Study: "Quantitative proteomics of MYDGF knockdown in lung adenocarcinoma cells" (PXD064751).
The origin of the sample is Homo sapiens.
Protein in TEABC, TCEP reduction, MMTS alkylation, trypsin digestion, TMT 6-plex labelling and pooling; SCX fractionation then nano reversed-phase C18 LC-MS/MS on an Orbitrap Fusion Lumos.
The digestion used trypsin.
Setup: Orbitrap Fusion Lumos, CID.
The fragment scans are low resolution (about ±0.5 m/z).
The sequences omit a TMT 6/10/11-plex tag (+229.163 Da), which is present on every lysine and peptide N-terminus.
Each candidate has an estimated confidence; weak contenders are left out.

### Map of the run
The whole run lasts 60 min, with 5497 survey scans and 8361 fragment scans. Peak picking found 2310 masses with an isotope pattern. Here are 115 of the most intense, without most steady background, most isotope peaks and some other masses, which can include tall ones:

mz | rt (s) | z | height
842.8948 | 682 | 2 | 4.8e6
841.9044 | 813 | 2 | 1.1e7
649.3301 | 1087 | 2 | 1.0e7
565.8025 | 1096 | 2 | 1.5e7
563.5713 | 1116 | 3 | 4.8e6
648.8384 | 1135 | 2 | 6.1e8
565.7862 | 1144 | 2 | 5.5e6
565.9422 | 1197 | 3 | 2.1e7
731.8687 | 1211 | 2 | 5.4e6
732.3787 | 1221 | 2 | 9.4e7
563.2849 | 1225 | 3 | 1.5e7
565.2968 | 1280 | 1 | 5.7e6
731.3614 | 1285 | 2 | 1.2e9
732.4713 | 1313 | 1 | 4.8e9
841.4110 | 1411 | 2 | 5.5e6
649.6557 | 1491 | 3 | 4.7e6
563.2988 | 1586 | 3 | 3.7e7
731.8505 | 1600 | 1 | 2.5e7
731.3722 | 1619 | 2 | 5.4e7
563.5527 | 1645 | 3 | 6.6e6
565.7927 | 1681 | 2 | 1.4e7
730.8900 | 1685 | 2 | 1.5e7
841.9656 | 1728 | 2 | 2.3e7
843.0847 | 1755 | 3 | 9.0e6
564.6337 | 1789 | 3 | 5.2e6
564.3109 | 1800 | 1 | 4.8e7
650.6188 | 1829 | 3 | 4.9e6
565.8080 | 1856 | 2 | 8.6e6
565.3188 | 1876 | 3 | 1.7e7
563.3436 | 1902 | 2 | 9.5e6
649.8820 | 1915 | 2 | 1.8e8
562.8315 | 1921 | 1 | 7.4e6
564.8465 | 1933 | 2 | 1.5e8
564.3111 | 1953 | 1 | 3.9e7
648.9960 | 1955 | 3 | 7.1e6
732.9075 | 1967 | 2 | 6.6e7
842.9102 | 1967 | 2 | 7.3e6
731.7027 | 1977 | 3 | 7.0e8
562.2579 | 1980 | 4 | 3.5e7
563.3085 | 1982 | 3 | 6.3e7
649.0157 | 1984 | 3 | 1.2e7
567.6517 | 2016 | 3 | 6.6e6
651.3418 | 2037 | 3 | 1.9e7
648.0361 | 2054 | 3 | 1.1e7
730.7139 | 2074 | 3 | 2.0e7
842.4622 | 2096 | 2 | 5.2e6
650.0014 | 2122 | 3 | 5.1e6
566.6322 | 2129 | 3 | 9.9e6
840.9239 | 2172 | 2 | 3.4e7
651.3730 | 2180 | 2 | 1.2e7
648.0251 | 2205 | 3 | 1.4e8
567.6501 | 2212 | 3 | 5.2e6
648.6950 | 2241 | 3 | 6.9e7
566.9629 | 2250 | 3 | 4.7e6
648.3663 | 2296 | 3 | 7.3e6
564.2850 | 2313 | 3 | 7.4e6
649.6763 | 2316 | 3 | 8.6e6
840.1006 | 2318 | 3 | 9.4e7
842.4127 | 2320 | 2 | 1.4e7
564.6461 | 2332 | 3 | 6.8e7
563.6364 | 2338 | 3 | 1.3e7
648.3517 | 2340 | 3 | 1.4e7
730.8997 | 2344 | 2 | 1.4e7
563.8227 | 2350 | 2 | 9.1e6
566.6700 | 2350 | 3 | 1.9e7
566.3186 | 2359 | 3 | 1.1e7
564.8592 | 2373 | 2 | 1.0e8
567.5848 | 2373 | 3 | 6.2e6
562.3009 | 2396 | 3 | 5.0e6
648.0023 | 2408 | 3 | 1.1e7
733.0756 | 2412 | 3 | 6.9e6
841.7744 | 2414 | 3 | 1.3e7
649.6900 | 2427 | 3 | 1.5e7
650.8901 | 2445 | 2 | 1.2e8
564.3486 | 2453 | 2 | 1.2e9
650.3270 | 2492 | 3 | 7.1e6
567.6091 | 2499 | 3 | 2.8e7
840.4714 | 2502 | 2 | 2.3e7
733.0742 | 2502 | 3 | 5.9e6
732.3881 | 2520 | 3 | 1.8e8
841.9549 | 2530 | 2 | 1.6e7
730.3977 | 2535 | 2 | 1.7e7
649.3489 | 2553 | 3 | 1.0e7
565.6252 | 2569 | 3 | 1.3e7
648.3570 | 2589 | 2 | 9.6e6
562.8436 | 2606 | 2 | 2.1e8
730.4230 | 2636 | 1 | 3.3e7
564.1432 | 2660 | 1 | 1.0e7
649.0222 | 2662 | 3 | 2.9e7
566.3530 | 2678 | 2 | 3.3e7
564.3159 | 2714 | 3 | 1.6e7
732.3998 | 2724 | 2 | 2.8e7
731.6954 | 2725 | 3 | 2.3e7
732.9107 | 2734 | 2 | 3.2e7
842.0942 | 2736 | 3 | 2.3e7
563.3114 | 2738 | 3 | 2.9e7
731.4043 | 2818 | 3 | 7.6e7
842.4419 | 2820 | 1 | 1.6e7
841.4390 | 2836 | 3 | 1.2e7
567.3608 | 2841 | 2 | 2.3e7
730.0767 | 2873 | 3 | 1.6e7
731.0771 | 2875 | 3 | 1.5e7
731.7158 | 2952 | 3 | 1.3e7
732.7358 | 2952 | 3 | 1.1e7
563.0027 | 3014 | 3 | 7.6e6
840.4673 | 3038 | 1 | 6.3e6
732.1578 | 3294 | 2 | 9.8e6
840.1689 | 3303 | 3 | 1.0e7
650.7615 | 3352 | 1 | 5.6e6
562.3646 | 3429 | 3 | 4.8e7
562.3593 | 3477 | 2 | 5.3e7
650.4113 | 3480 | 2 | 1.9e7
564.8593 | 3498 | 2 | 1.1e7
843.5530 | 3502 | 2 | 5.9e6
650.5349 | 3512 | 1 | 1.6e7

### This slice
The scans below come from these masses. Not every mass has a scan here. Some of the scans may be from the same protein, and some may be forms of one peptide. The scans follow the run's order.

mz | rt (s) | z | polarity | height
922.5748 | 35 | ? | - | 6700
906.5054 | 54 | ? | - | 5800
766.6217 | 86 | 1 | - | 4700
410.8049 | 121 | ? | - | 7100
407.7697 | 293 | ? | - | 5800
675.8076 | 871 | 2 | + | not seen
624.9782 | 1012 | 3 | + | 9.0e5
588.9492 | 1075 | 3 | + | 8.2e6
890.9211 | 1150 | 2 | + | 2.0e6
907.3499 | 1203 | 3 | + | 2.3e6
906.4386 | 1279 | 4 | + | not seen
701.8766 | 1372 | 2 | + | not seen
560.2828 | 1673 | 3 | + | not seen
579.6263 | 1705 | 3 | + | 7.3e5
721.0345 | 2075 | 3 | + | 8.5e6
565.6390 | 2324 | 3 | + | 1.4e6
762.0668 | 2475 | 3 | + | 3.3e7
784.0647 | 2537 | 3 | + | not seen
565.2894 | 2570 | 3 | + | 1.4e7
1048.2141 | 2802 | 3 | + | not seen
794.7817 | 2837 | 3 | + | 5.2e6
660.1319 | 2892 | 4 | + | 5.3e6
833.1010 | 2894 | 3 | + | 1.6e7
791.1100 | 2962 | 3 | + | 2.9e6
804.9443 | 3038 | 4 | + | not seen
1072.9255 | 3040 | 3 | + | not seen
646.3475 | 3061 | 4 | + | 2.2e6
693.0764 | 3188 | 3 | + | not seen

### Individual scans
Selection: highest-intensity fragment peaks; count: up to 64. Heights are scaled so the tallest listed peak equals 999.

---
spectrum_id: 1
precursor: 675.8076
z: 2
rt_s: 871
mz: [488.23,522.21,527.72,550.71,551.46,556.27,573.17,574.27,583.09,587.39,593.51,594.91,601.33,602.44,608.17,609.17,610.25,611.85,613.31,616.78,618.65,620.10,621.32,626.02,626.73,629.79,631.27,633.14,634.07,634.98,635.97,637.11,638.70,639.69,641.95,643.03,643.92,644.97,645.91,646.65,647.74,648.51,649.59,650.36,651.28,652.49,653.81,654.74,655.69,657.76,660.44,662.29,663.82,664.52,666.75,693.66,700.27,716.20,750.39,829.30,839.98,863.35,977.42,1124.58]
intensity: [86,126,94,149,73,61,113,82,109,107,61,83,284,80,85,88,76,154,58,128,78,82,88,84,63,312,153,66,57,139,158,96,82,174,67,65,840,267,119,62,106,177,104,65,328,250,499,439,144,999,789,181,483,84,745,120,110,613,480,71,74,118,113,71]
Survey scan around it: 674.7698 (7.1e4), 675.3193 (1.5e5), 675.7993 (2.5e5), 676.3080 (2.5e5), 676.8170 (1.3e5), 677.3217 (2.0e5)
Sequence: M(+15.99)EGHEAM(+15.99)ER
Reliability: 80%
Alternatives: none close
From: Transcriptional repressor p66-beta (GATAD2B, Q8WXI9), if the peptide is right
What each peak is:
- 522.21: y4
- 651.28: y5
- 700.27: b4
- 829.30: b5
- 633.14: y5-H2O
- 488.23: b2-H2O
- 666.75: parent-H2O(2+)

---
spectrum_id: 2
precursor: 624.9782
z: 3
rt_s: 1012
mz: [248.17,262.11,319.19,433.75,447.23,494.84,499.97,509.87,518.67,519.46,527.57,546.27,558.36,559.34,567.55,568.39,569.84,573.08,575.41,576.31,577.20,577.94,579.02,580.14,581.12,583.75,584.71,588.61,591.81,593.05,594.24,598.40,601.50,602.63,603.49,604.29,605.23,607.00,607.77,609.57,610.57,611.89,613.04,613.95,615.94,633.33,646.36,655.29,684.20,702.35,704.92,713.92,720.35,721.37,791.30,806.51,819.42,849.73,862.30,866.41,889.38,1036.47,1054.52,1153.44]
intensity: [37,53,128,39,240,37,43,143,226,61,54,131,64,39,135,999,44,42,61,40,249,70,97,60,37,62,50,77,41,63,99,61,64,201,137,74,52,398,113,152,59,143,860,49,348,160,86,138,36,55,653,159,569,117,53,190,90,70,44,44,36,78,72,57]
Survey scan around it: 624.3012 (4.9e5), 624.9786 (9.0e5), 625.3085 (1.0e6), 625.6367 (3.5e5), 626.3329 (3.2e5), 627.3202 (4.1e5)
Sequence: no peptide assigned

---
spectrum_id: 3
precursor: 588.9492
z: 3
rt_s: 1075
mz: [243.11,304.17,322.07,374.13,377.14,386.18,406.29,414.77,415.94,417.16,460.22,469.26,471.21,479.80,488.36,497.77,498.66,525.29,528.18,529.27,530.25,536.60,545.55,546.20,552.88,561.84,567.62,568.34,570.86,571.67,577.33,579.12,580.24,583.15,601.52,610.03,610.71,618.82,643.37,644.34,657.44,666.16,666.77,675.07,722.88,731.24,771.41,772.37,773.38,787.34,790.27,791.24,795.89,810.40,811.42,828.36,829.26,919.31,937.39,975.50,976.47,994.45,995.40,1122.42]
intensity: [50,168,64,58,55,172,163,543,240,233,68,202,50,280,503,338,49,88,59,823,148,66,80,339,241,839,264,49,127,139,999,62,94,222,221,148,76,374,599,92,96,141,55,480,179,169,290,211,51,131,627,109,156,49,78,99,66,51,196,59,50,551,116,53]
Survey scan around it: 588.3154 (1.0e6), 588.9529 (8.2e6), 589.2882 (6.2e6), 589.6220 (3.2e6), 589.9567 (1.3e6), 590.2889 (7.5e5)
Sequence: DAINQGM(+15.99)DEELER
Reliability: 99%
Alternatives: none close
From: Pyruvate dehydrogenase E1 component subunit beta, mitochondrial (PDHB, P11177)
What each peak is:
- 304.17: y2
- 417.16: y3
- 546.20: y4
- 790.27: y6
- 937.39: y7
- 469.26: y7(2+)
- 994.45: y8
- 497.77: y8(2+)
- 1122.42: y9
- 561.84: y9(2+)
- 618.82: y10(2+)
- 529.27: b3
- 643.37: b4
- 771.41: b5
- 386.18: b5(2+)
- 828.36: b6
- 414.77: b6(2+)
- 975.50: b7
- 488.36: b7(2+)
- 731.24: b11(2+)
- 795.89: b12(2+)
- 528.18: y4-H2O
- 919.31: y7-H2O
- 460.22: y7-H2O(2+)
- 552.88: y9-H2O(2+)
- 810.40: b6-H2O
- 811.42: b6-NH3
- 536.60: b8-H2O(2+)
- 583.15: parent-H2O(3+)
- 530.25: b3 iso1
- 644.34: b4 iso1
- 791.24: y6 iso1
- 829.26: b6 iso1
- 995.40: y8 iso1

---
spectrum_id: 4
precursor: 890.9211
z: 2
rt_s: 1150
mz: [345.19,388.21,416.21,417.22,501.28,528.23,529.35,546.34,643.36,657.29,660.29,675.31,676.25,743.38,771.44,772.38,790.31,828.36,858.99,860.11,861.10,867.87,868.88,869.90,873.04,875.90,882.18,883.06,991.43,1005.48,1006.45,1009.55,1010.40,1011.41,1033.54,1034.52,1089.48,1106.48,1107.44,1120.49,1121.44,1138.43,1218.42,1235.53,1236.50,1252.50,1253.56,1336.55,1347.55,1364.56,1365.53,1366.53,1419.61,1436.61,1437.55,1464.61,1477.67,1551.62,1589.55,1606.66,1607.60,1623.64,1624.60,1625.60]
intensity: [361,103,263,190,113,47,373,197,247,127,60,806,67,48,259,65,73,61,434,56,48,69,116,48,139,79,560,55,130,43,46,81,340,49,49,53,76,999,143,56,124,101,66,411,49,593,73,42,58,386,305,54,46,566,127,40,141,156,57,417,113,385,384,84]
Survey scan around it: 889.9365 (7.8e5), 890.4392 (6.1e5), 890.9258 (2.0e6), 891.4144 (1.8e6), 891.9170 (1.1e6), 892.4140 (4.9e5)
Relative to scan 3, the neutral mass is about 16.00 Da heavier. Shared peaks include that scan's b3, b4, b5, b6, y3, y4 and y6. Moved by the same mass: scan 3's b7 to 991.43, y8 to 1010.40, y9 to 1138.43.
Sequence: DAINQGM(+31.99)DEELER
Reliability: 90%
Alternatives: none close
From: Pyruvate dehydrogenase E1 component subunit beta, mitochondrial (PDHB, P11177)
What each peak is:
- 417.22: y3
- 546.34: y4
- 675.31: y5
- 790.31: y6
- 1010.40: y8
- 1138.43: y9
- 1252.50: y10
- 1436.61: y12
- 345.19: b1
- 416.21: b2
- 529.35: b3
- 643.36: b4
- 771.44: b5
- 828.36: b6
- 991.43: b7
- 1106.48: b8
- 1235.53: b9
- 1364.56: b10
- 1477.67: b11
- 1606.66: b12
- 528.23: y4-H2O
- 657.29: y5-H2O
- 1120.49: y9-H2O
- 1121.44: y9-NH3
- 1419.61: y12-NH3
- 1089.48: b8-NH3
- 1218.42: b9-NH3
- 1589.55: b12-NH3
- 388.21: a2
- 501.28: a3
- 743.38: a5
- 1336.55: a10
- 882.18: parent-H2O(2+)
- 676.25: y5 iso1
- 1011.41: y8 iso1
- 1107.44: b8 iso1
- 1236.50: b9 iso1
- 1253.56: y10 iso1
- 1437.55: y12 iso1
- 1607.60: b12 iso1

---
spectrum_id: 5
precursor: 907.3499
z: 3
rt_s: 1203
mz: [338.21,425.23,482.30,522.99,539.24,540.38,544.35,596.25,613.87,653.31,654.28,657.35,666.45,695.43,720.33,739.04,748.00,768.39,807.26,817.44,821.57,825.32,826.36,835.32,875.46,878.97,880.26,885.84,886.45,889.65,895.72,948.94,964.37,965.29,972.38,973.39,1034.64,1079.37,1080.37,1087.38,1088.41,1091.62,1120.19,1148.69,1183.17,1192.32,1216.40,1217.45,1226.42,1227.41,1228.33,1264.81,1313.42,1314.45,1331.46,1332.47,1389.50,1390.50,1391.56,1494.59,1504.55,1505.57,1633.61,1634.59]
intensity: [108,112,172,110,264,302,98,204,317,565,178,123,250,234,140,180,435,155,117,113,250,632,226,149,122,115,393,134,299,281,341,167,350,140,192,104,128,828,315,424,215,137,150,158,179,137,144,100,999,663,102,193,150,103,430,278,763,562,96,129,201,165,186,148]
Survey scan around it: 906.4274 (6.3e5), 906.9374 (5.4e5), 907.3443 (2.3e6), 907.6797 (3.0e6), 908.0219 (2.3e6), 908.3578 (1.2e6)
Sequence: GGM(+15.99)NDDEDFYDEDM(+15.99)GDGGGGSYR
Reliability: 99%
Alternatives: none close
From: Zinc finger CCCH domain-containing protein 4 (ZC3H4, Q9UPT8)
What each peak is:
- 338.21: y2
- 425.23: y3
- 482.30: y4
- 539.24: y5
- 596.25: y6
- 653.31: y7
- 768.39: y8
- 825.32: y9
- 972.38: y10
- 1087.38: y11
- 544.35: y11(2+)
- 1216.40: y12
- 1331.46: y13
- 666.45: y13(2+)
- 1494.59: y14
- 748.00: y14(2+)
- 821.57: y15(2+)
- 878.97: y16(2+)
- 720.33: b5
- 835.32: b6
- 964.37: b7
- 1079.37: b8
- 540.38: b8(2+)
- 1226.42: b9
- 613.87: b9(2+)
- 1389.50: b10
- 695.43: b10(2+)
- 1504.55: b11
- 1633.61: b12
- 817.44: b12(2+)
- 1034.64: b16(2+)
- 1091.62: b18(2+)
- 1120.19: b19(2+)
- 1148.69: b20(2+)
- 1192.32: b21(2+)
- 1313.42: y13-H2O
- 657.35: y13-H2O(2+)
- 807.26: y9-H2O or a6
- 654.28: y7 iso1
- 826.36: y9 iso1
- 965.29: b7 iso1
- 973.39: y10 iso1
- 1080.37: b8 iso1
- 1088.41: y11 iso1
- 1227.41: b9 iso1
- 1314.45: y13-H2O iso1
- 1332.47: y13 iso1
- 1390.50: b10 iso1
- 1505.57: b11 iso1
- 1634.59: b12 iso1

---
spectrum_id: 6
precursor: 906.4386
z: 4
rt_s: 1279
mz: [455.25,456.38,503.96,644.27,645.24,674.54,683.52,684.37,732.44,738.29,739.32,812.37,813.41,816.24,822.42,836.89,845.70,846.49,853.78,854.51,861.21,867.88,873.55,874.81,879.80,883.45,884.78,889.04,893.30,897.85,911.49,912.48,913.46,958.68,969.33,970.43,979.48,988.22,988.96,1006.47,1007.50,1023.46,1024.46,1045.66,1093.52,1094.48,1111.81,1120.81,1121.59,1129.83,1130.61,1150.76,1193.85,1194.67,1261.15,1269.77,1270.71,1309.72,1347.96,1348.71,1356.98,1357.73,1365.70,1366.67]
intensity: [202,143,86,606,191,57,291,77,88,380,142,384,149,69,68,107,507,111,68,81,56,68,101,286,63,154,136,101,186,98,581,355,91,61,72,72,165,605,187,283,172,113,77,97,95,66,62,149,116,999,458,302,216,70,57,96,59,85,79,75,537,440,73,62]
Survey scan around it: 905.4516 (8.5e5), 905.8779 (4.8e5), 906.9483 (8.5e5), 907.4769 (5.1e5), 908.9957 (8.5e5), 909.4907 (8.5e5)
Sequence: GGQGDPAVPTQQPADPSTPEQQNSPSGSEQFVR
Reliability: 90%
Alternatives: none close
From: Isoform 2 of Zinc finger protein 185 (ZNF185, O15231-2) (or a close relative)
What each peak is:
- 822.42: y7
- 1006.47: y9
- 503.96: y9(2+)
- 1093.52: y10
- 732.44: y13(2+)
- 845.70: y15(2+)
- 988.22: y18(2+)
- 1045.66: y19(2+)
- 1129.83: y21(2+)
- 1193.85: y22(2+)
- 1356.98: y25(2+)
- 644.27: b5
- 812.37: b7
- 911.49: b8
- 1365.70: b12
- 683.52: b12(2+)
- 873.55: b16(2+)
- 1357.73: b25(2+)
- 893.30: b8-H2O
- 958.68: b18-H2O(2+)
- 883.45: a8
- 455.25: b3-NH3 or y8(2+)
- 645.24: b5 iso1
- 813.41: b7 iso1
- 912.48: b8 iso1
- 1007.50: y9 iso1
- 1094.48: y10 iso1
- 1366.67: b12 iso1

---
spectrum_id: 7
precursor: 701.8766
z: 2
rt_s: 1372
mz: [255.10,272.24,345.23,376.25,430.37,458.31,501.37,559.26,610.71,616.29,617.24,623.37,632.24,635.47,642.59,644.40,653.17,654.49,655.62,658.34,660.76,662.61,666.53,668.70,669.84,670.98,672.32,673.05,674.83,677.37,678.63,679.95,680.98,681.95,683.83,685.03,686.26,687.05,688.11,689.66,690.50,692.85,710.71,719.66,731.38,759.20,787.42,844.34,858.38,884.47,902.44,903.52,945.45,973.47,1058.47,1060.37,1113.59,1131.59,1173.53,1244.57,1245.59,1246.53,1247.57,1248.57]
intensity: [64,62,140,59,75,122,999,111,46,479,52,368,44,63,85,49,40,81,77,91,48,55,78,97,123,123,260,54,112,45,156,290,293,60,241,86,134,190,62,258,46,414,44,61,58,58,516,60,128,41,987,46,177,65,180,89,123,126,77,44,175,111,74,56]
Sequence: N(+0.98)ITLDDASAPR
Reliability: 99%
Alternatives: none close
From: Cold shock domain-containing protein E1 (CSDE1, O75534)
What each peak is:
- 272.24: y2
- 501.37: y5
- 616.29: y6
- 731.38: y7
- 844.34: y8
- 945.45: y9
- 1058.47: y10
- 345.23: b1
- 458.31: b2
- 559.26: b3
- 672.32: b4
- 787.42: b5
- 902.44: b6
- 973.47: b7
- 1131.59: b9
- 255.10: y2-NH3
- 654.49: b4-H2O
- 884.47: b6-H2O
- 1113.59: b9-H2O
- 644.40: a4
- 692.85: parent-H2O(2+)
- 617.24: y6 iso1
- 903.52: b6 iso1

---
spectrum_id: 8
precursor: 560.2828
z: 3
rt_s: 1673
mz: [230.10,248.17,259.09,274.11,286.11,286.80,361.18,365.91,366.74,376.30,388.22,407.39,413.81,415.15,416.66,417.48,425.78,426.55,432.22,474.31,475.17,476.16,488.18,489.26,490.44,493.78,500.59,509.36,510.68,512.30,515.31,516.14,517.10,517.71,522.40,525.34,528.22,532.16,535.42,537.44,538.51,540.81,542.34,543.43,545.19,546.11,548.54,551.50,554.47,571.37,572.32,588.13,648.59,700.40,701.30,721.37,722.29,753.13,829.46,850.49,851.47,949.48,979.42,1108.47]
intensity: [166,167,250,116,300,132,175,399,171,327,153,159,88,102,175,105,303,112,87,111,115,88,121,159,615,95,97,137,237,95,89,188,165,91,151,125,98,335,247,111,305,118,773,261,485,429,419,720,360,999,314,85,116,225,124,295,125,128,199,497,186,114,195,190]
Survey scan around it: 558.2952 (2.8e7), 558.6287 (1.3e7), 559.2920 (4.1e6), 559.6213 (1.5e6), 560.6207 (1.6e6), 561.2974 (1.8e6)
Sequence: AAYWEEEPAEVR
Reliability: 99%
Alternatives: none close
From: SEC23-interacting protein (SEC23IP, Q9Y6Y8)
What each peak is:
- 274.11: y2
- 474.31: y4
- 571.37: y5
- 286.11: y5(2+)
- 700.40: y6
- 829.46: y7
- 415.15: y7(2+)
- 535.42: b3
- 721.37: b4
- 850.49: b5
- 979.42: b6
- 490.44: b6(2+)
- 1108.47: b7
- 753.13: b11(2+)
- 554.47: parent-H2O(3+)
- 572.32: y5 iso1
- 701.30: y6 iso1
- 722.29: b4 iso1
- 851.47: b5 iso1

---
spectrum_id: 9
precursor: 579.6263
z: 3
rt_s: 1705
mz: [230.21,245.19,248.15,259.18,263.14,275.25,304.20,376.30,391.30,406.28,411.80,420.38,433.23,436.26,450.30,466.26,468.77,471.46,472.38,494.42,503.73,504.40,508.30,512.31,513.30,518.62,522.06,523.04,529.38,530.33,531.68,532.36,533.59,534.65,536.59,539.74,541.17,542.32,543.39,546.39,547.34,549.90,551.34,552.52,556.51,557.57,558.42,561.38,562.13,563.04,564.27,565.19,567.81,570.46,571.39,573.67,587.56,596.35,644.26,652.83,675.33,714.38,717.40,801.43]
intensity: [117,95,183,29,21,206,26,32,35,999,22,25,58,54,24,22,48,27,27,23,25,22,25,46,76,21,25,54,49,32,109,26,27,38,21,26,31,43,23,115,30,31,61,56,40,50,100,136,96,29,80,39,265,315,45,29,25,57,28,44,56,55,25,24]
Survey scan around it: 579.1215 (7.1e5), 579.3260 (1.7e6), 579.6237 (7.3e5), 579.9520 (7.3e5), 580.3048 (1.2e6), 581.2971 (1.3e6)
Sequence: LLEESNM(+15.99)ELEER
Reliability: 90%
Alternatives: none close
From: Kinesin-like protein KIF3A (KIF3A, Q9Y496)
What each peak is:
- 304.20: y2
- 433.23: y3
- 546.39: y4
- 675.33: y5
- 714.38: b4
- 801.43: b5
- 531.68: b7(2+)
- 567.81: y9-H2O(2+)
- 547.34: y4 iso1

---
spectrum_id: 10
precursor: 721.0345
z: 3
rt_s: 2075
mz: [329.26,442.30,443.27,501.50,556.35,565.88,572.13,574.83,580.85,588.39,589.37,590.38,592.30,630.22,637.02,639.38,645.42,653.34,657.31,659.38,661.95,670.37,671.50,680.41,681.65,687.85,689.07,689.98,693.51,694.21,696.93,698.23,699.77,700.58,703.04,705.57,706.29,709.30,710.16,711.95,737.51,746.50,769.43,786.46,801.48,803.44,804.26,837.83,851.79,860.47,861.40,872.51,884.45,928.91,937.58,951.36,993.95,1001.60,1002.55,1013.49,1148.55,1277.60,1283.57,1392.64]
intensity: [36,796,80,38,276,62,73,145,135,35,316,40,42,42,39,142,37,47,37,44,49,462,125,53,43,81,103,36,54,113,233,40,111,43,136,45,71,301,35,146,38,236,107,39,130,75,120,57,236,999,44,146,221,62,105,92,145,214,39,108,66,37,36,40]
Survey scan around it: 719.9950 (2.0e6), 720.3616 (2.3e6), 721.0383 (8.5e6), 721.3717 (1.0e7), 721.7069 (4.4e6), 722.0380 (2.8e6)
Sequence: VIFPDAEM(+15.99)EDVNNPGLR
Reliability: 99%
Alternatives: none close
From: Mitochondrial tRNA methylthiotransferase CDK5RAP1 (CDK5RAP1, Q96SZ6)
What each peak is:
- 556.35: y5
- 670.37: y6
- 769.43: y7
- 884.45: y8
- 1013.49: y9
- 580.85: y10(2+)
- 645.42: y11(2+)
- 329.26: b1
- 589.37: b3
- 801.48: b5
- 872.51: b6
- 1001.60: b7
- 1148.55: b8
- 574.83: b8(2+)
- 1277.60: b9
- 639.38: b9(2+)
- 1392.64: b10
- 696.93: b10(2+)
- 746.50: b11(2+)
- 803.44: b12(2+)
- 937.58: b15(2+)
- 993.95: b16(2+)
- 653.34: y6-NH3
- 565.88: b8-H2O(2+)
- 687.85: b10-H2O(2+)
- 737.51: b11-H2O(2+)
- 442.30: y4 or b2
- 860.47: y15(2+) or b13(2+)
- 590.38: b3 iso1
- 671.50: y6 iso1
- 1002.55: b7 iso1

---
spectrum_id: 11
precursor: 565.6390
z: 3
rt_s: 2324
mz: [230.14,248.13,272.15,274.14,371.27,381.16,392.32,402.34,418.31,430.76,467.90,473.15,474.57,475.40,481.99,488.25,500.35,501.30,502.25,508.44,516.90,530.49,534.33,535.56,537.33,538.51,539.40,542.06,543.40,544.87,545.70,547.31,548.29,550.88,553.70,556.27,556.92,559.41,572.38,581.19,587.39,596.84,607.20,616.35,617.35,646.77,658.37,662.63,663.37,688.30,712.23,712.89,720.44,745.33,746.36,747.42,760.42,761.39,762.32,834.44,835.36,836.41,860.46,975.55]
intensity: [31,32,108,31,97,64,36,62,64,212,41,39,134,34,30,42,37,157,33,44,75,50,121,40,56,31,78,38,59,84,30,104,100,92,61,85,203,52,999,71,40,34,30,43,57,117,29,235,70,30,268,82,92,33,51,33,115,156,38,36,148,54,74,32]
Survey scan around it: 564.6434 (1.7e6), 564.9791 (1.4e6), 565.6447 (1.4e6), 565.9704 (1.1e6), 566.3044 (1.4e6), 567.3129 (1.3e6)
Sequence: AFVDVVN(+0.98)GEYVPR
Reliability: 99%
Alternatives: none close
From: Unconventional prefoldin RPB5 interactor 1 (URI1, O94763)
What each peak is:
- 272.15: y2
- 371.27: y3
- 534.33: y4
- 663.37: y5
- 720.44: y6
- 835.36: y7
- 418.31: y7(2+)
- 467.90: y8(2+)
- 547.31: b3
- 761.39: b5
- 860.46: b6
- 430.76: b6(2+)
- 975.55: b7
- 488.25: b7(2+)
- 662.63: b10(2+)
- 712.23: b11(2+)
- 572.38: b9-H2O(2+)
- 762.32: b5 iso1
- 836.41: y7 iso1

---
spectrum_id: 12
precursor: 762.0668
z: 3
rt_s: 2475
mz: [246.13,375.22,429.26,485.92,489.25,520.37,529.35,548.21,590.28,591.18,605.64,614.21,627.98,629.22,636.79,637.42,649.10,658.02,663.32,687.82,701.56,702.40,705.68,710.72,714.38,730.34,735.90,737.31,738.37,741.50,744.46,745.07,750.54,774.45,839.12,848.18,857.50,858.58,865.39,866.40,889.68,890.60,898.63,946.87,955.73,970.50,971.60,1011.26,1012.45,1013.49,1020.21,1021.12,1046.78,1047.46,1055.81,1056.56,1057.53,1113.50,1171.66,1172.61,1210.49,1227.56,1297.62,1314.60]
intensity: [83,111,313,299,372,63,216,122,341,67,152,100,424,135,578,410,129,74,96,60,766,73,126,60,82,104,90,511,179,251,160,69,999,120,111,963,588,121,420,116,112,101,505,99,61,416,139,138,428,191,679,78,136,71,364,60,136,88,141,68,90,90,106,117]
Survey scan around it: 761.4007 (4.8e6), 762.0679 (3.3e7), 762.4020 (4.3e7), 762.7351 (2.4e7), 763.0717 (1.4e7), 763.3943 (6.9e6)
Sequence: ATNIEVLSNTFQFTNEAR
Reliability: 99%
Alternatives: none close
From: Cold shock domain-containing protein E1 (CSDE1, O75534)
What each peak is:
- 246.13: y2
- 375.22: y3
- 489.25: y4
- 590.28: y5
- 737.31: y6
- 865.39: y7
- 1012.45: y8
- 1113.50: y9
- 1227.56: y10
- 614.21: y10(2+)
- 1314.60: y11
- 658.02: y11(2+)
- 714.38: y12(2+)
- 857.50: b6
- 429.26: b6(2+)
- 970.50: b7
- 485.92: b7(2+)
- 1057.53: b8
- 529.35: b8(2+)
- 1171.66: b9
- 636.79: b10(2+)
- 710.72: b11(2+)
- 774.45: b12(2+)
- 848.18: b13(2+)
- 898.63: b14(2+)
- 955.73: b15(2+)
- 1020.21: b16(2+)
- 1055.81: b17(2+)
- 548.21: y9-H2O(2+)
- 1210.49: y10-NH3
- 627.98: b10-H2O(2+)
- 701.56: b11-H2O(2+)
- 839.12: b13-H2O(2+)
- 889.68: b14-H2O(2+)
- 591.18: y5 iso1
- 738.37: y6 iso1
- 858.58: b6 iso1
- 866.40: y7 iso1
- 971.60: b7 iso1
- 1013.49: y8 iso1
- 1172.61: b9 iso1

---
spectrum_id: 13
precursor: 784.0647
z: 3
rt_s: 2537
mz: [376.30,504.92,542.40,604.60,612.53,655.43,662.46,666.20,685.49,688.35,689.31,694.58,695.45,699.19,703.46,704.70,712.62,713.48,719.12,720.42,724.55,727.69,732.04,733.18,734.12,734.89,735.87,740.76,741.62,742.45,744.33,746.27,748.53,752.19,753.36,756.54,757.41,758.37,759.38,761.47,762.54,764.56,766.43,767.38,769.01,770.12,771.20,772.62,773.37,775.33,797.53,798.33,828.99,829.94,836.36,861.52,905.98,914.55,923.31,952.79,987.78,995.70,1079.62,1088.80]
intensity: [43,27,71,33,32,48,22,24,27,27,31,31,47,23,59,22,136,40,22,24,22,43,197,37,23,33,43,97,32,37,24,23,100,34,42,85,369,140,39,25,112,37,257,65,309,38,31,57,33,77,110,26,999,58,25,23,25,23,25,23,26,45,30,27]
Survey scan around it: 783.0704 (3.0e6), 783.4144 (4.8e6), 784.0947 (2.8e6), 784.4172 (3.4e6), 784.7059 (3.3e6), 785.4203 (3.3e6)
Sequence: GVGVFGDM(+15.99)AQDTGIPADIWR
Reliability: 90%
Alternatives: none close
From: Methionine--tRNA ligase, cytoplasmic (MARS1, P56192)
What each peak is:
- 757.41: y6
- 542.40: b4
- 689.31: b5
- 861.52: b7
- 712.62: b12(2+)
- 740.76: b13(2+)
- 797.53: b14(2+)
- 732.04: b13-H2O(2+)
- 758.37: y6 iso1

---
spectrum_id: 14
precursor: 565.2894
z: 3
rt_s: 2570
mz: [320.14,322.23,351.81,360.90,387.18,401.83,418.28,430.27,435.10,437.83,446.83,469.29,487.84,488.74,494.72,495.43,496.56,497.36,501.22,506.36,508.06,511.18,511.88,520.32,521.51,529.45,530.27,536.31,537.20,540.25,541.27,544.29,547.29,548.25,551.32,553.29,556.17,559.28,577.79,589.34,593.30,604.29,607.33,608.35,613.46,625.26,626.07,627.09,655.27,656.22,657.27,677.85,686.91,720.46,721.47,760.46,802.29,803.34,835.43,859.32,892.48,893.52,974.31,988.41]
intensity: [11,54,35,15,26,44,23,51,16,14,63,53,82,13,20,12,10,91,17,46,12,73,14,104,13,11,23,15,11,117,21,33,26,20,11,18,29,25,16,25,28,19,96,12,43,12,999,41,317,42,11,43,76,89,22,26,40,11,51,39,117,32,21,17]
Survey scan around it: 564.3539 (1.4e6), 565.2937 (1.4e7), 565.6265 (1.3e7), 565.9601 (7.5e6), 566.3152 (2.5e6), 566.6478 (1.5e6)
Sequence: YLTLDGFDAM(+15.99)FR
Reliability: 99%
Alternatives: none close
From: Cytoplasmic FMR1-interacting protein 1 (CYFIP1, Q7L576)
What each peak is:
- 322.23: y2
- 469.29: y3
- 540.25: y4
- 655.27: y5
- 802.29: y6
- 401.83: y6(2+)
- 859.32: y7
- 430.27: y7(2+)
- 974.31: y8
- 487.84: y8(2+)
- 544.29: y9(2+)
- 506.36: b2
- 607.33: b3
- 720.46: b4
- 835.43: b5
- 892.48: b6
- 446.83: b6(2+)
- 520.32: b7(2+)
- 613.46: b9(2+)
- 686.91: b10(2+)
- 760.46: b11(2+)
- 589.34: b3-H2O
- 677.85: b10-H2O(2+)
- 541.27: y4 iso1
- 608.35: b3 iso1
- 656.22: y5 iso1
- 721.47: b4 iso1
- 803.34: y6 iso1
- 893.52: b6 iso1

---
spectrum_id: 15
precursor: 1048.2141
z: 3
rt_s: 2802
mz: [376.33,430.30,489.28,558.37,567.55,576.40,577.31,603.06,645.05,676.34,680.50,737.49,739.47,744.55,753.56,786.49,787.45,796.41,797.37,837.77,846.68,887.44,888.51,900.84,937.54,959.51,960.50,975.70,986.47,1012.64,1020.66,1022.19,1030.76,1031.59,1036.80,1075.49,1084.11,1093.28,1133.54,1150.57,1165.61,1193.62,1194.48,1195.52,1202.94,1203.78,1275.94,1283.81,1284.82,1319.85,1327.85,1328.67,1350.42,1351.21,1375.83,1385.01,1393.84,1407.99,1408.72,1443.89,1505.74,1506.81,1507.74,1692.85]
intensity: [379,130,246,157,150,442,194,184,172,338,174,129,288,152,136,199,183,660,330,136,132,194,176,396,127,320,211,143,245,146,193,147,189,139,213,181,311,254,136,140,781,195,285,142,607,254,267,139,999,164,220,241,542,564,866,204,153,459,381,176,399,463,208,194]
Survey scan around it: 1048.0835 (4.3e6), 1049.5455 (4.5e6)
Sequence: IGWSLTTSGM(+15.99)LLGEEEFSYGYSLK
Reliability: 90%
Alternatives: none close
From: Heterogeneous nuclear ribonucleoprotein U (HNRNPU, Q00839)
What each peak is:
- 376.33: y1
- 489.28: y2
- 576.40: y3
- 739.47: y4
- 796.41: y5
- 959.51: y6
- 1193.62: y8
- 786.49: b5
- 887.44: b6
- 1075.49: b8
- 1505.74: b12
- 753.56: b12(2+)
- 846.68: b14(2+)
- 975.70: b16(2+)
- 1202.94: b20(2+)
- 1327.85: b22(2+)
- 744.55: b12-H2O(2+)
- 558.37: a3 or y3-H2O
- 577.31: y3 iso1
- 797.37: y5 iso1
- 960.50: y6 iso1
- 1506.81: b12 iso1

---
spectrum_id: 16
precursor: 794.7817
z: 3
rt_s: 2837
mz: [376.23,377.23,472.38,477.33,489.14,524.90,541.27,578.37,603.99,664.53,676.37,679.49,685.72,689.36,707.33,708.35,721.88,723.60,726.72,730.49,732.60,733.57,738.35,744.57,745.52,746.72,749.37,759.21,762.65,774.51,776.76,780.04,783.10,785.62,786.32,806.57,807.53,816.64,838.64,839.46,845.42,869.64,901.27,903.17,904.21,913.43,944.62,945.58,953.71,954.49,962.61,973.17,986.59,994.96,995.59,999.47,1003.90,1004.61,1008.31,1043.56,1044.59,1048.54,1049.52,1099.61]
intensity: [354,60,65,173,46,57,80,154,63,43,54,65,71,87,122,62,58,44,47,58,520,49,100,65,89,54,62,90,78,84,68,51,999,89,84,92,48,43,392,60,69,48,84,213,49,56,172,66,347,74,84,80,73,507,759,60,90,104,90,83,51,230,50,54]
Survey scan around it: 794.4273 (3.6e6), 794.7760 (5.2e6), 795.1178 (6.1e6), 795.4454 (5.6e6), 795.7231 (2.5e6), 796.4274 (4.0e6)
Sequence: ELPEFVVYQEIVETTK
Reliability: 99%
Alternatives: none close
From: Probable ATP-dependent RNA helicase DHX37 (DHX37, Q8IY37)
What each peak is:
- 376.23: y1
- 477.33: y2
- 578.37: y3
- 707.33: y4
- 806.57: y5
- 1048.54: y7
- 472.38: b2
- 845.42: b5
- 944.62: b6
- 1043.56: b7
- 603.99: b8(2+)
- 732.60: b10(2+)
- 838.64: b12(2+)
- 903.17: b13(2+)
- 953.71: b14(2+)
- 689.36: y4-H2O
- 994.96: b15-H2O(2+)
- 541.27: a3
- 1003.90: b15(2+) or y15-H2O(2+)
- 377.23: y1 iso1
- 708.35: y4 iso1
- 807.53: y5 iso1
- 945.58: b6 iso1
- 1044.59: b7 iso1
- 1049.52: y7 iso1

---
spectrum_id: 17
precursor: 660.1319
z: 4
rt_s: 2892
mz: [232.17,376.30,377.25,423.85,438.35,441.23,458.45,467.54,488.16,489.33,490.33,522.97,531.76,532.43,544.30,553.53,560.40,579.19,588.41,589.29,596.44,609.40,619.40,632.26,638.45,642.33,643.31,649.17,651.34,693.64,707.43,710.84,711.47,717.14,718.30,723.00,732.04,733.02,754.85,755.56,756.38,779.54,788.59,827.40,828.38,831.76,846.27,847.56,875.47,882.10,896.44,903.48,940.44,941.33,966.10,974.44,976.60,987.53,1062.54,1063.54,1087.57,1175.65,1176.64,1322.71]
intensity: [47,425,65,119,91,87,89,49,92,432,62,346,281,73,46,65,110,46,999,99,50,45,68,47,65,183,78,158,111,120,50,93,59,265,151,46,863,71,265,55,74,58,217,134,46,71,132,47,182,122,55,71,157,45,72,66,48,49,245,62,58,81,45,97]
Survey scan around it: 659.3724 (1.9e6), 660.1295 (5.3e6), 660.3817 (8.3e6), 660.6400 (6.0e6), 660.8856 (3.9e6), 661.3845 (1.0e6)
Sequence: ELFVQSEIFPLETPAFAIK
Reliability: 99%
Alternatives: none close
From: GMP synthase [glutamine-hydrolyzing] (GMPS, P49915)
What each peak is:
- 376.30: y1
- 489.33: y2
- 560.40: y3
- 707.43: y4
- 875.47: y6
- 438.35: y6(2+)
- 976.60: y7
- 553.53: y8(2+)
- 732.04: y11(2+)
- 788.59: y12(2+)
- 896.44: y14(2+)
- 619.40: b3
- 423.85: b5(2+)
- 1062.54: b7
- 531.76: b7(2+)
- 1175.65: b8
- 588.41: b8(2+)
- 1322.71: b9
- 710.84: b10(2+)
- 882.10: b13(2+)
- 966.10: b15(2+)
- 1087.57: y8-H2O
- 723.00: y11-H2O(2+)
- 779.54: y12-H2O(2+)
- 377.25: y1 iso1
- 490.33: y2 iso1
- 1063.54: b7 iso1
- 1176.64: b8 iso1

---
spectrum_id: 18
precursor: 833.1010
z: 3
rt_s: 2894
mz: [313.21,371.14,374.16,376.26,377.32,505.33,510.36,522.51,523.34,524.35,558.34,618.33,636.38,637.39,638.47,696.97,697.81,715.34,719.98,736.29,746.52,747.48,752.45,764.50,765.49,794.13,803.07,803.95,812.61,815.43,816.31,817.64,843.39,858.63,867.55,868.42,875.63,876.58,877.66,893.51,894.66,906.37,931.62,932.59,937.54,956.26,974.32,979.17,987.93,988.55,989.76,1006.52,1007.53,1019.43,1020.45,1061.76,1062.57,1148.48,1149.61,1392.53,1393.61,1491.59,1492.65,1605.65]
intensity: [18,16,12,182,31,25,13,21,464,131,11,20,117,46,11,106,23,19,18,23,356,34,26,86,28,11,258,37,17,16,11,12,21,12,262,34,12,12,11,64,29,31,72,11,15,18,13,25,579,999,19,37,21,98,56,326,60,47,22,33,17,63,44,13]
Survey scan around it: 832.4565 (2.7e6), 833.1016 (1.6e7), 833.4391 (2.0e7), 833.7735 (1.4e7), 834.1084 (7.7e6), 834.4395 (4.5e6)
Sequence: EM(+15.99)DDVAIEDEVLEQLFK
Reliability: 99%
Alternatives: none close
From: Nibrin (NBN, O60934)
What each peak is:
- 376.26: y1
- 523.34: y2
- 636.38: y3
- 764.50: y4
- 893.51: y5
- 1006.52: y6
- 736.29: b4
- 906.37: b6
- 1019.43: b7
- 1148.48: b8
- 1392.53: b10
- 696.97: b10(2+)
- 1491.59: b11
- 746.52: b11(2+)
- 803.07: b12(2+)
- 867.55: b13(2+)
- 931.62: b14(2+)
- 987.93: b15(2+)
- 1061.76: b16(2+)
- 505.33: y2-H2O
- 979.17: b15-H2O(2+)
- 377.32: y1 iso1
- 524.35: y2 iso1
- 637.39: y3 iso1
- 765.49: y4 iso1
- 894.66: y5 iso1
- 1007.53: y6 iso1
- 1020.45: b7 iso1
- 1149.61: b8 iso1
- 1393.61: b10 iso1
- 1492.65: b11 iso1

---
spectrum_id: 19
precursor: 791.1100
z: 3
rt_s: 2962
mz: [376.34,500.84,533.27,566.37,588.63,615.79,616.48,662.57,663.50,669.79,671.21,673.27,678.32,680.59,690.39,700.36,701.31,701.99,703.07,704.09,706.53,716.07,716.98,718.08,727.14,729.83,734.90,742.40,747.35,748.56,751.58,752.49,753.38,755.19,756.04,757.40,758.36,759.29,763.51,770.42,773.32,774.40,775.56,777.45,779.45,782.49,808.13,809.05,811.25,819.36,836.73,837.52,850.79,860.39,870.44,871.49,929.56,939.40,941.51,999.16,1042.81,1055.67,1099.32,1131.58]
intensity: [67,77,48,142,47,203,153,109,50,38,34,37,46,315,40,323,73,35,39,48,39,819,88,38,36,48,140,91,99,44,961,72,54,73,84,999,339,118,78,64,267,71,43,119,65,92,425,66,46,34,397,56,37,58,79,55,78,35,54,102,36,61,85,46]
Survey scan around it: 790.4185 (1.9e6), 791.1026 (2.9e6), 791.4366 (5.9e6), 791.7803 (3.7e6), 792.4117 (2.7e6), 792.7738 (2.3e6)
Sequence: AM(+15.99)EAVLTGLVEAALGPEVLSR
Reliability: 90%
Alternatives: none close
From: Telomere length regulation protein TEL2 homolog (TELO2, Q9Y4R8)
What each peak is:
- 700.36: y6
- 757.40: y7
- 870.44: y8
- 941.51: y9
- 747.35: b5
- 860.39: b6
- 1131.58: b9
- 566.37: b9(2+)
- 615.79: b10(2+)
- 680.59: b11(2+)
- 716.07: b12(2+)
- 751.58: b13(2+)
- 808.13: b14(2+)
- 836.73: b15(2+)
- 999.16: b18(2+)
- 1099.32: b20(2+)
- 742.40: b13-H2O(2+)
- 701.31: y6 iso1
- 758.36: y7 iso1
- 871.49: y8 iso1

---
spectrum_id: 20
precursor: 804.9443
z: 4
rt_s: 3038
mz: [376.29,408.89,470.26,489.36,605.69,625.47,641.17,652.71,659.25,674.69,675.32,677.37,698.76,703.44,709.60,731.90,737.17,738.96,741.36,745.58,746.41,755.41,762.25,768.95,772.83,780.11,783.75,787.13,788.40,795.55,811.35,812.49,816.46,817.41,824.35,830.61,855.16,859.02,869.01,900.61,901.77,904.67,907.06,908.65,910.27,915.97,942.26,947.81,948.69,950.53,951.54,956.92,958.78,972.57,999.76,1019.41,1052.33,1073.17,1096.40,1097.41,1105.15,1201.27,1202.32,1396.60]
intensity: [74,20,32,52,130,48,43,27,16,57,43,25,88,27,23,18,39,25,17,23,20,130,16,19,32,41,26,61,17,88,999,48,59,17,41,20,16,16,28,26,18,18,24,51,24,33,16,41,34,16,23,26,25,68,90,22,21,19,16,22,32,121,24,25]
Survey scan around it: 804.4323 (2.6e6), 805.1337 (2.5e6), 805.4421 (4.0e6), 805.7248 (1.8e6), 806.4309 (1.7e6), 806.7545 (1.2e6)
Sequence: NIM(+15.99)VIPDLYLNAGGVTVSYFEWLK
Reliability: 90%
Alternatives: none close
From: Glutamate dehydrogenase 1, mitochondrial (GLUD1, P00367)
What each peak is:
- 376.29: y1
- 489.36: y2
- 951.54: y5
- 900.61: y14(2+)
- 956.92: y15(2+)
- 1201.27: y19(2+)
- 703.44: b4
- 816.46: b5
- 830.61: b13(2+)
- 908.65: b15(2+)
- 999.76: b17-H2O(2+)
- 817.41: b5 iso1

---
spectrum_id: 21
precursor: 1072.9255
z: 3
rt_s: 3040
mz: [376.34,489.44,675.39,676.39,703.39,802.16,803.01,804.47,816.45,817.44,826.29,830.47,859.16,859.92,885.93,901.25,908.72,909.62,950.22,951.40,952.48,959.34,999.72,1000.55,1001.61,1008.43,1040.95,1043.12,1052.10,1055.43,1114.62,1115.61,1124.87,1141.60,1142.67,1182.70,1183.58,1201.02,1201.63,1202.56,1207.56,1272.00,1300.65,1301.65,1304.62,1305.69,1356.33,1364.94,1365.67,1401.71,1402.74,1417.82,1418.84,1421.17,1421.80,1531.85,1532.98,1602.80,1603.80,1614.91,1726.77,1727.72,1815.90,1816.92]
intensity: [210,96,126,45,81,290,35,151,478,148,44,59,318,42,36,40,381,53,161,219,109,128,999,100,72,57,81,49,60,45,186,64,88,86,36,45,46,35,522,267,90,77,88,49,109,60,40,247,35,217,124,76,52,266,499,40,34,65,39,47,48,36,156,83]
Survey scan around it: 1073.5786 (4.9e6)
Same neutral mass as scan 20, in a different charge state and at about the same time. Recurring here: scan 20's b4, b5, b13(2+), b15(2+), y1, y2, y5 and y19(2+).
Sequence: NIM(+15.99)VIPDLYLNAGGVTVSYFEWLK
Reliability: 99%
Alternatives: none close
From: Glutamate dehydrogenase 1, mitochondrial (GLUD1, P00367)
What each peak is:
- 376.34: y1
- 489.44: y2
- 675.39: y3
- 804.47: y4
- 951.40: y5
- 1114.62: y6
- 1201.63: y7
- 1300.65: y8
- 1401.71: y9
- 1614.91: y12
- 1201.02: y19(2+)
- 703.39: b4
- 816.45: b5
- 1141.60: b8
- 1304.62: b9
- 1417.82: b10
- 1531.85: b11
- 1602.80: b12
- 802.16: b12(2+)
- 830.47: b13(2+)
- 859.16: b14(2+)
- 1815.90: b15
- 908.72: b15(2+)
- 959.34: b16(2+)
- 1008.43: b17(2+)
- 1052.10: b18(2+)
- 1207.56: b20(2+)
- 1364.94: b22(2+)
- 1421.17: b23(2+)
- 1183.58: y7-H2O
- 950.22: b16-H2O(2+)
- 999.72: b17-H2O(2+)
- 1043.12: b18-H2O(2+)
- 676.39: y3 iso1
- 817.44: b5 iso1
- 952.48: y5 iso1
- 1115.61: y6 iso1
- 1142.67: b8 iso1
- 1202.56: y7 iso1
- 1301.65: y8 iso1
- 1305.69: b9 iso1
- 1402.74: y9 iso1
- 1418.84: b10 iso1
- 1532.98: b11 iso1
- 1603.80: b12 iso1
- 1816.92: b15 iso1

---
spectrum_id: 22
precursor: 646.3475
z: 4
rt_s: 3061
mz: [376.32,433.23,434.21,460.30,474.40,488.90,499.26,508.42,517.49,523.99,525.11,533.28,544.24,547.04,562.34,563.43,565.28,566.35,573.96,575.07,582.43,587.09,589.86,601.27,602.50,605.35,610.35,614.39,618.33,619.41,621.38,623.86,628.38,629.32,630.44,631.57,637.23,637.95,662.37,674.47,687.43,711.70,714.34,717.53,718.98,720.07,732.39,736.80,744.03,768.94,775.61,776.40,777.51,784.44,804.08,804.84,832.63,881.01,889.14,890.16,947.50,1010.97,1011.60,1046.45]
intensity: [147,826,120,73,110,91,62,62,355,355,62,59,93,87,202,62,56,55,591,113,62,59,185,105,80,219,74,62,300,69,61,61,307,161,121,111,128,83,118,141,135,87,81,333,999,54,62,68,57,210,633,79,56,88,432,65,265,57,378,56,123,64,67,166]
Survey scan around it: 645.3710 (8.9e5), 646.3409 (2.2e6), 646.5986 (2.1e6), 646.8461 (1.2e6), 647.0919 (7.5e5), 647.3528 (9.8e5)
Sequence: FFPYYVYNIIGGLDEEGK
Reliability: 99%
Alternatives: none close
From: Proteasome subunit beta type-1 (PSMB1, P20618)
What each peak is:
- 376.32: y1
- 433.23: y2
- 562.34: y3
- 460.30: y6(2+)
- 488.90: y7(2+)
- 517.49: y8(2+)
- 573.96: y9(2+)
- 687.43: y11(2+)
- 768.94: y12(2+)
- 621.38: b3
- 784.44: b4
- 947.50: b5
- 1046.45: b6
- 718.98: b9(2+)
- 775.61: b10(2+)
- 804.08: b11(2+)
- 832.63: b12(2+)
- 889.14: b13(2+)
- 1010.97: b15(2+)
- 544.24: y3-H2O
- 523.99: b6(2+) or b2
- 434.21: y2 iso1
- 563.43: y3 iso1

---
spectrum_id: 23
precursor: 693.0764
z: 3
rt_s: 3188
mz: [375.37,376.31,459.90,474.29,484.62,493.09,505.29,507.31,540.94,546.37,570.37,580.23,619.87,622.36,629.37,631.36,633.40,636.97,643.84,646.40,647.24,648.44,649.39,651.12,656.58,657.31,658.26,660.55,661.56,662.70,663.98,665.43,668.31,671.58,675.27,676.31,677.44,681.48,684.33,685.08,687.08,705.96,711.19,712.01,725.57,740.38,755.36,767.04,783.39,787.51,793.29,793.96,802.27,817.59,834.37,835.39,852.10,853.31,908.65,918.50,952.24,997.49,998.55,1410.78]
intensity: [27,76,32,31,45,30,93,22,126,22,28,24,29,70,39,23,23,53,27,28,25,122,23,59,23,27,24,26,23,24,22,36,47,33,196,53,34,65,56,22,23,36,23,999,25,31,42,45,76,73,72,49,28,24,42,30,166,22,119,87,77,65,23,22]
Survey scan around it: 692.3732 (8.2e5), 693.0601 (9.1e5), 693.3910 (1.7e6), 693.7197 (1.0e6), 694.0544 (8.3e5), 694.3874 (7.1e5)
Sequence: VANILINLYGMTAVLSR
Reliability: 90%
Alternatives: none close
From: Complex I assembly factor ACAD9, mitochondrial (ACAD9, Q9H845)
What each peak is:
- 375.37: y3
- 474.29: y4
- 646.40: y6
- 834.37: y8
- 997.49: y9
- 740.38: b5
- 540.94: b8(2+)
- 767.04: b12(2+)
- 852.10: b14(2+)
- 908.65: b15(2+)
- 629.37: y6-NH3
- 835.39: y8 iso1
- 998.55: y9 iso1

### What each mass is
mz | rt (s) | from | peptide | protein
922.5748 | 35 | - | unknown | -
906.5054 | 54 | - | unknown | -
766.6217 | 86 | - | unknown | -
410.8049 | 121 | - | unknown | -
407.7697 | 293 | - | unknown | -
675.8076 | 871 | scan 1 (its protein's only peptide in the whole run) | M(+15.99)EGHEAM(+15.99)ER (uncertain) | GATAD2B, if the peptide is right (rests on one peptide)
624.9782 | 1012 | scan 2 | unknown | -
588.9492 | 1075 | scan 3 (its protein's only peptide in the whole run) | DAINQGM(+15.99)DEELER | PDHB (rests on one peptide)
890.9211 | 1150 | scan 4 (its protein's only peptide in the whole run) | DAINQGM(+31.99)DEELER | PDHB (rests on one peptide)
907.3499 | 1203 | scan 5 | GGM(+15.99)NDDEDFYDEDM(+15.99)GDGGGGSYR | ZC3H4
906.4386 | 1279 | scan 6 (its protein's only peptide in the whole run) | GGQGDPAVPTQQPADPSTPEQQNSPSGSEQFVR | ZNF185 (or a close relative) (rests on one peptide)
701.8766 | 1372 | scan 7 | N(+0.98)ITLDDASAPR | CSDE1
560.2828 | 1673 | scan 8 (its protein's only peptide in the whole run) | AAYWEEEPAEVR | SEC23IP (rests on one peptide)
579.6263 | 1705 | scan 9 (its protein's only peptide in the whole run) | LLEESNM(+15.99)ELEER | KIF3A (rests on one peptide)
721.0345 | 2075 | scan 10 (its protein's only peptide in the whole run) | VIFPDAEM(+15.99)EDVNNPGLR | CDK5RAP1 (rests on one peptide)
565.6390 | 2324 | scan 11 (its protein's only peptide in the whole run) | AFVDVVN(+0.98)GEYVPR | URI1 (rests on one peptide)
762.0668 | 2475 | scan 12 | ATNIEVLSNTFQFTNEAR | CSDE1
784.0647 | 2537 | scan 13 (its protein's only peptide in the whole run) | GVGVFGDM(+15.99)AQDTGIPADIWR | MARS1 (rests on one peptide)
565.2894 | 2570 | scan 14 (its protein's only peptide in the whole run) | YLTLDGFDAM(+15.99)FR | CYFIP1 (rests on one peptide)
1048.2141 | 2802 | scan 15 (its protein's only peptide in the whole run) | IGWSLTTSGM(+15.99)LLGEEEFSYGYSLK | HNRNPU (rests on one peptide)
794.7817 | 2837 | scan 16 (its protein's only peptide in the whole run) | ELPEFVVYQEIVETTK | DHX37 (rests on one peptide)
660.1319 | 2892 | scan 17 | ELFVQSEIFPLETPAFAIK | GMPS
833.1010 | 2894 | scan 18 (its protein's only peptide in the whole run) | EM(+15.99)DDVAIEDEVLEQLFK | NBN (rests on one peptide)
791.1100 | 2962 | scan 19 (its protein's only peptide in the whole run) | AM(+15.99)EAVLTGLVEAALGPEVLSR | TELO2 (rests on one peptide)
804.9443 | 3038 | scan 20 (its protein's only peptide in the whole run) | NIM(+15.99)VIPDLYLNAGGVTVSYFEWLK | GLUD1 (rests on one peptide)
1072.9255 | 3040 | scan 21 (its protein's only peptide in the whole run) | NIM(+15.99)VIPDLYLNAGGVTVSYFEWLK | GLUD1 (rests on one peptide)
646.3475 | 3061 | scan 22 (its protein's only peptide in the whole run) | FFPYYVYNIIGGLDEEGK | PSMB1 (rests on one peptide)
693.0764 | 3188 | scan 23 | VANILINLYGMTAVLSR | ACAD9

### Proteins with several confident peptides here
- Scans 7 and 12: 2 peptides of Cold shock domain-containing protein E1 (CSDE1, O75534). These scans cover residues 331-348 and 759-769 of its 798 residues.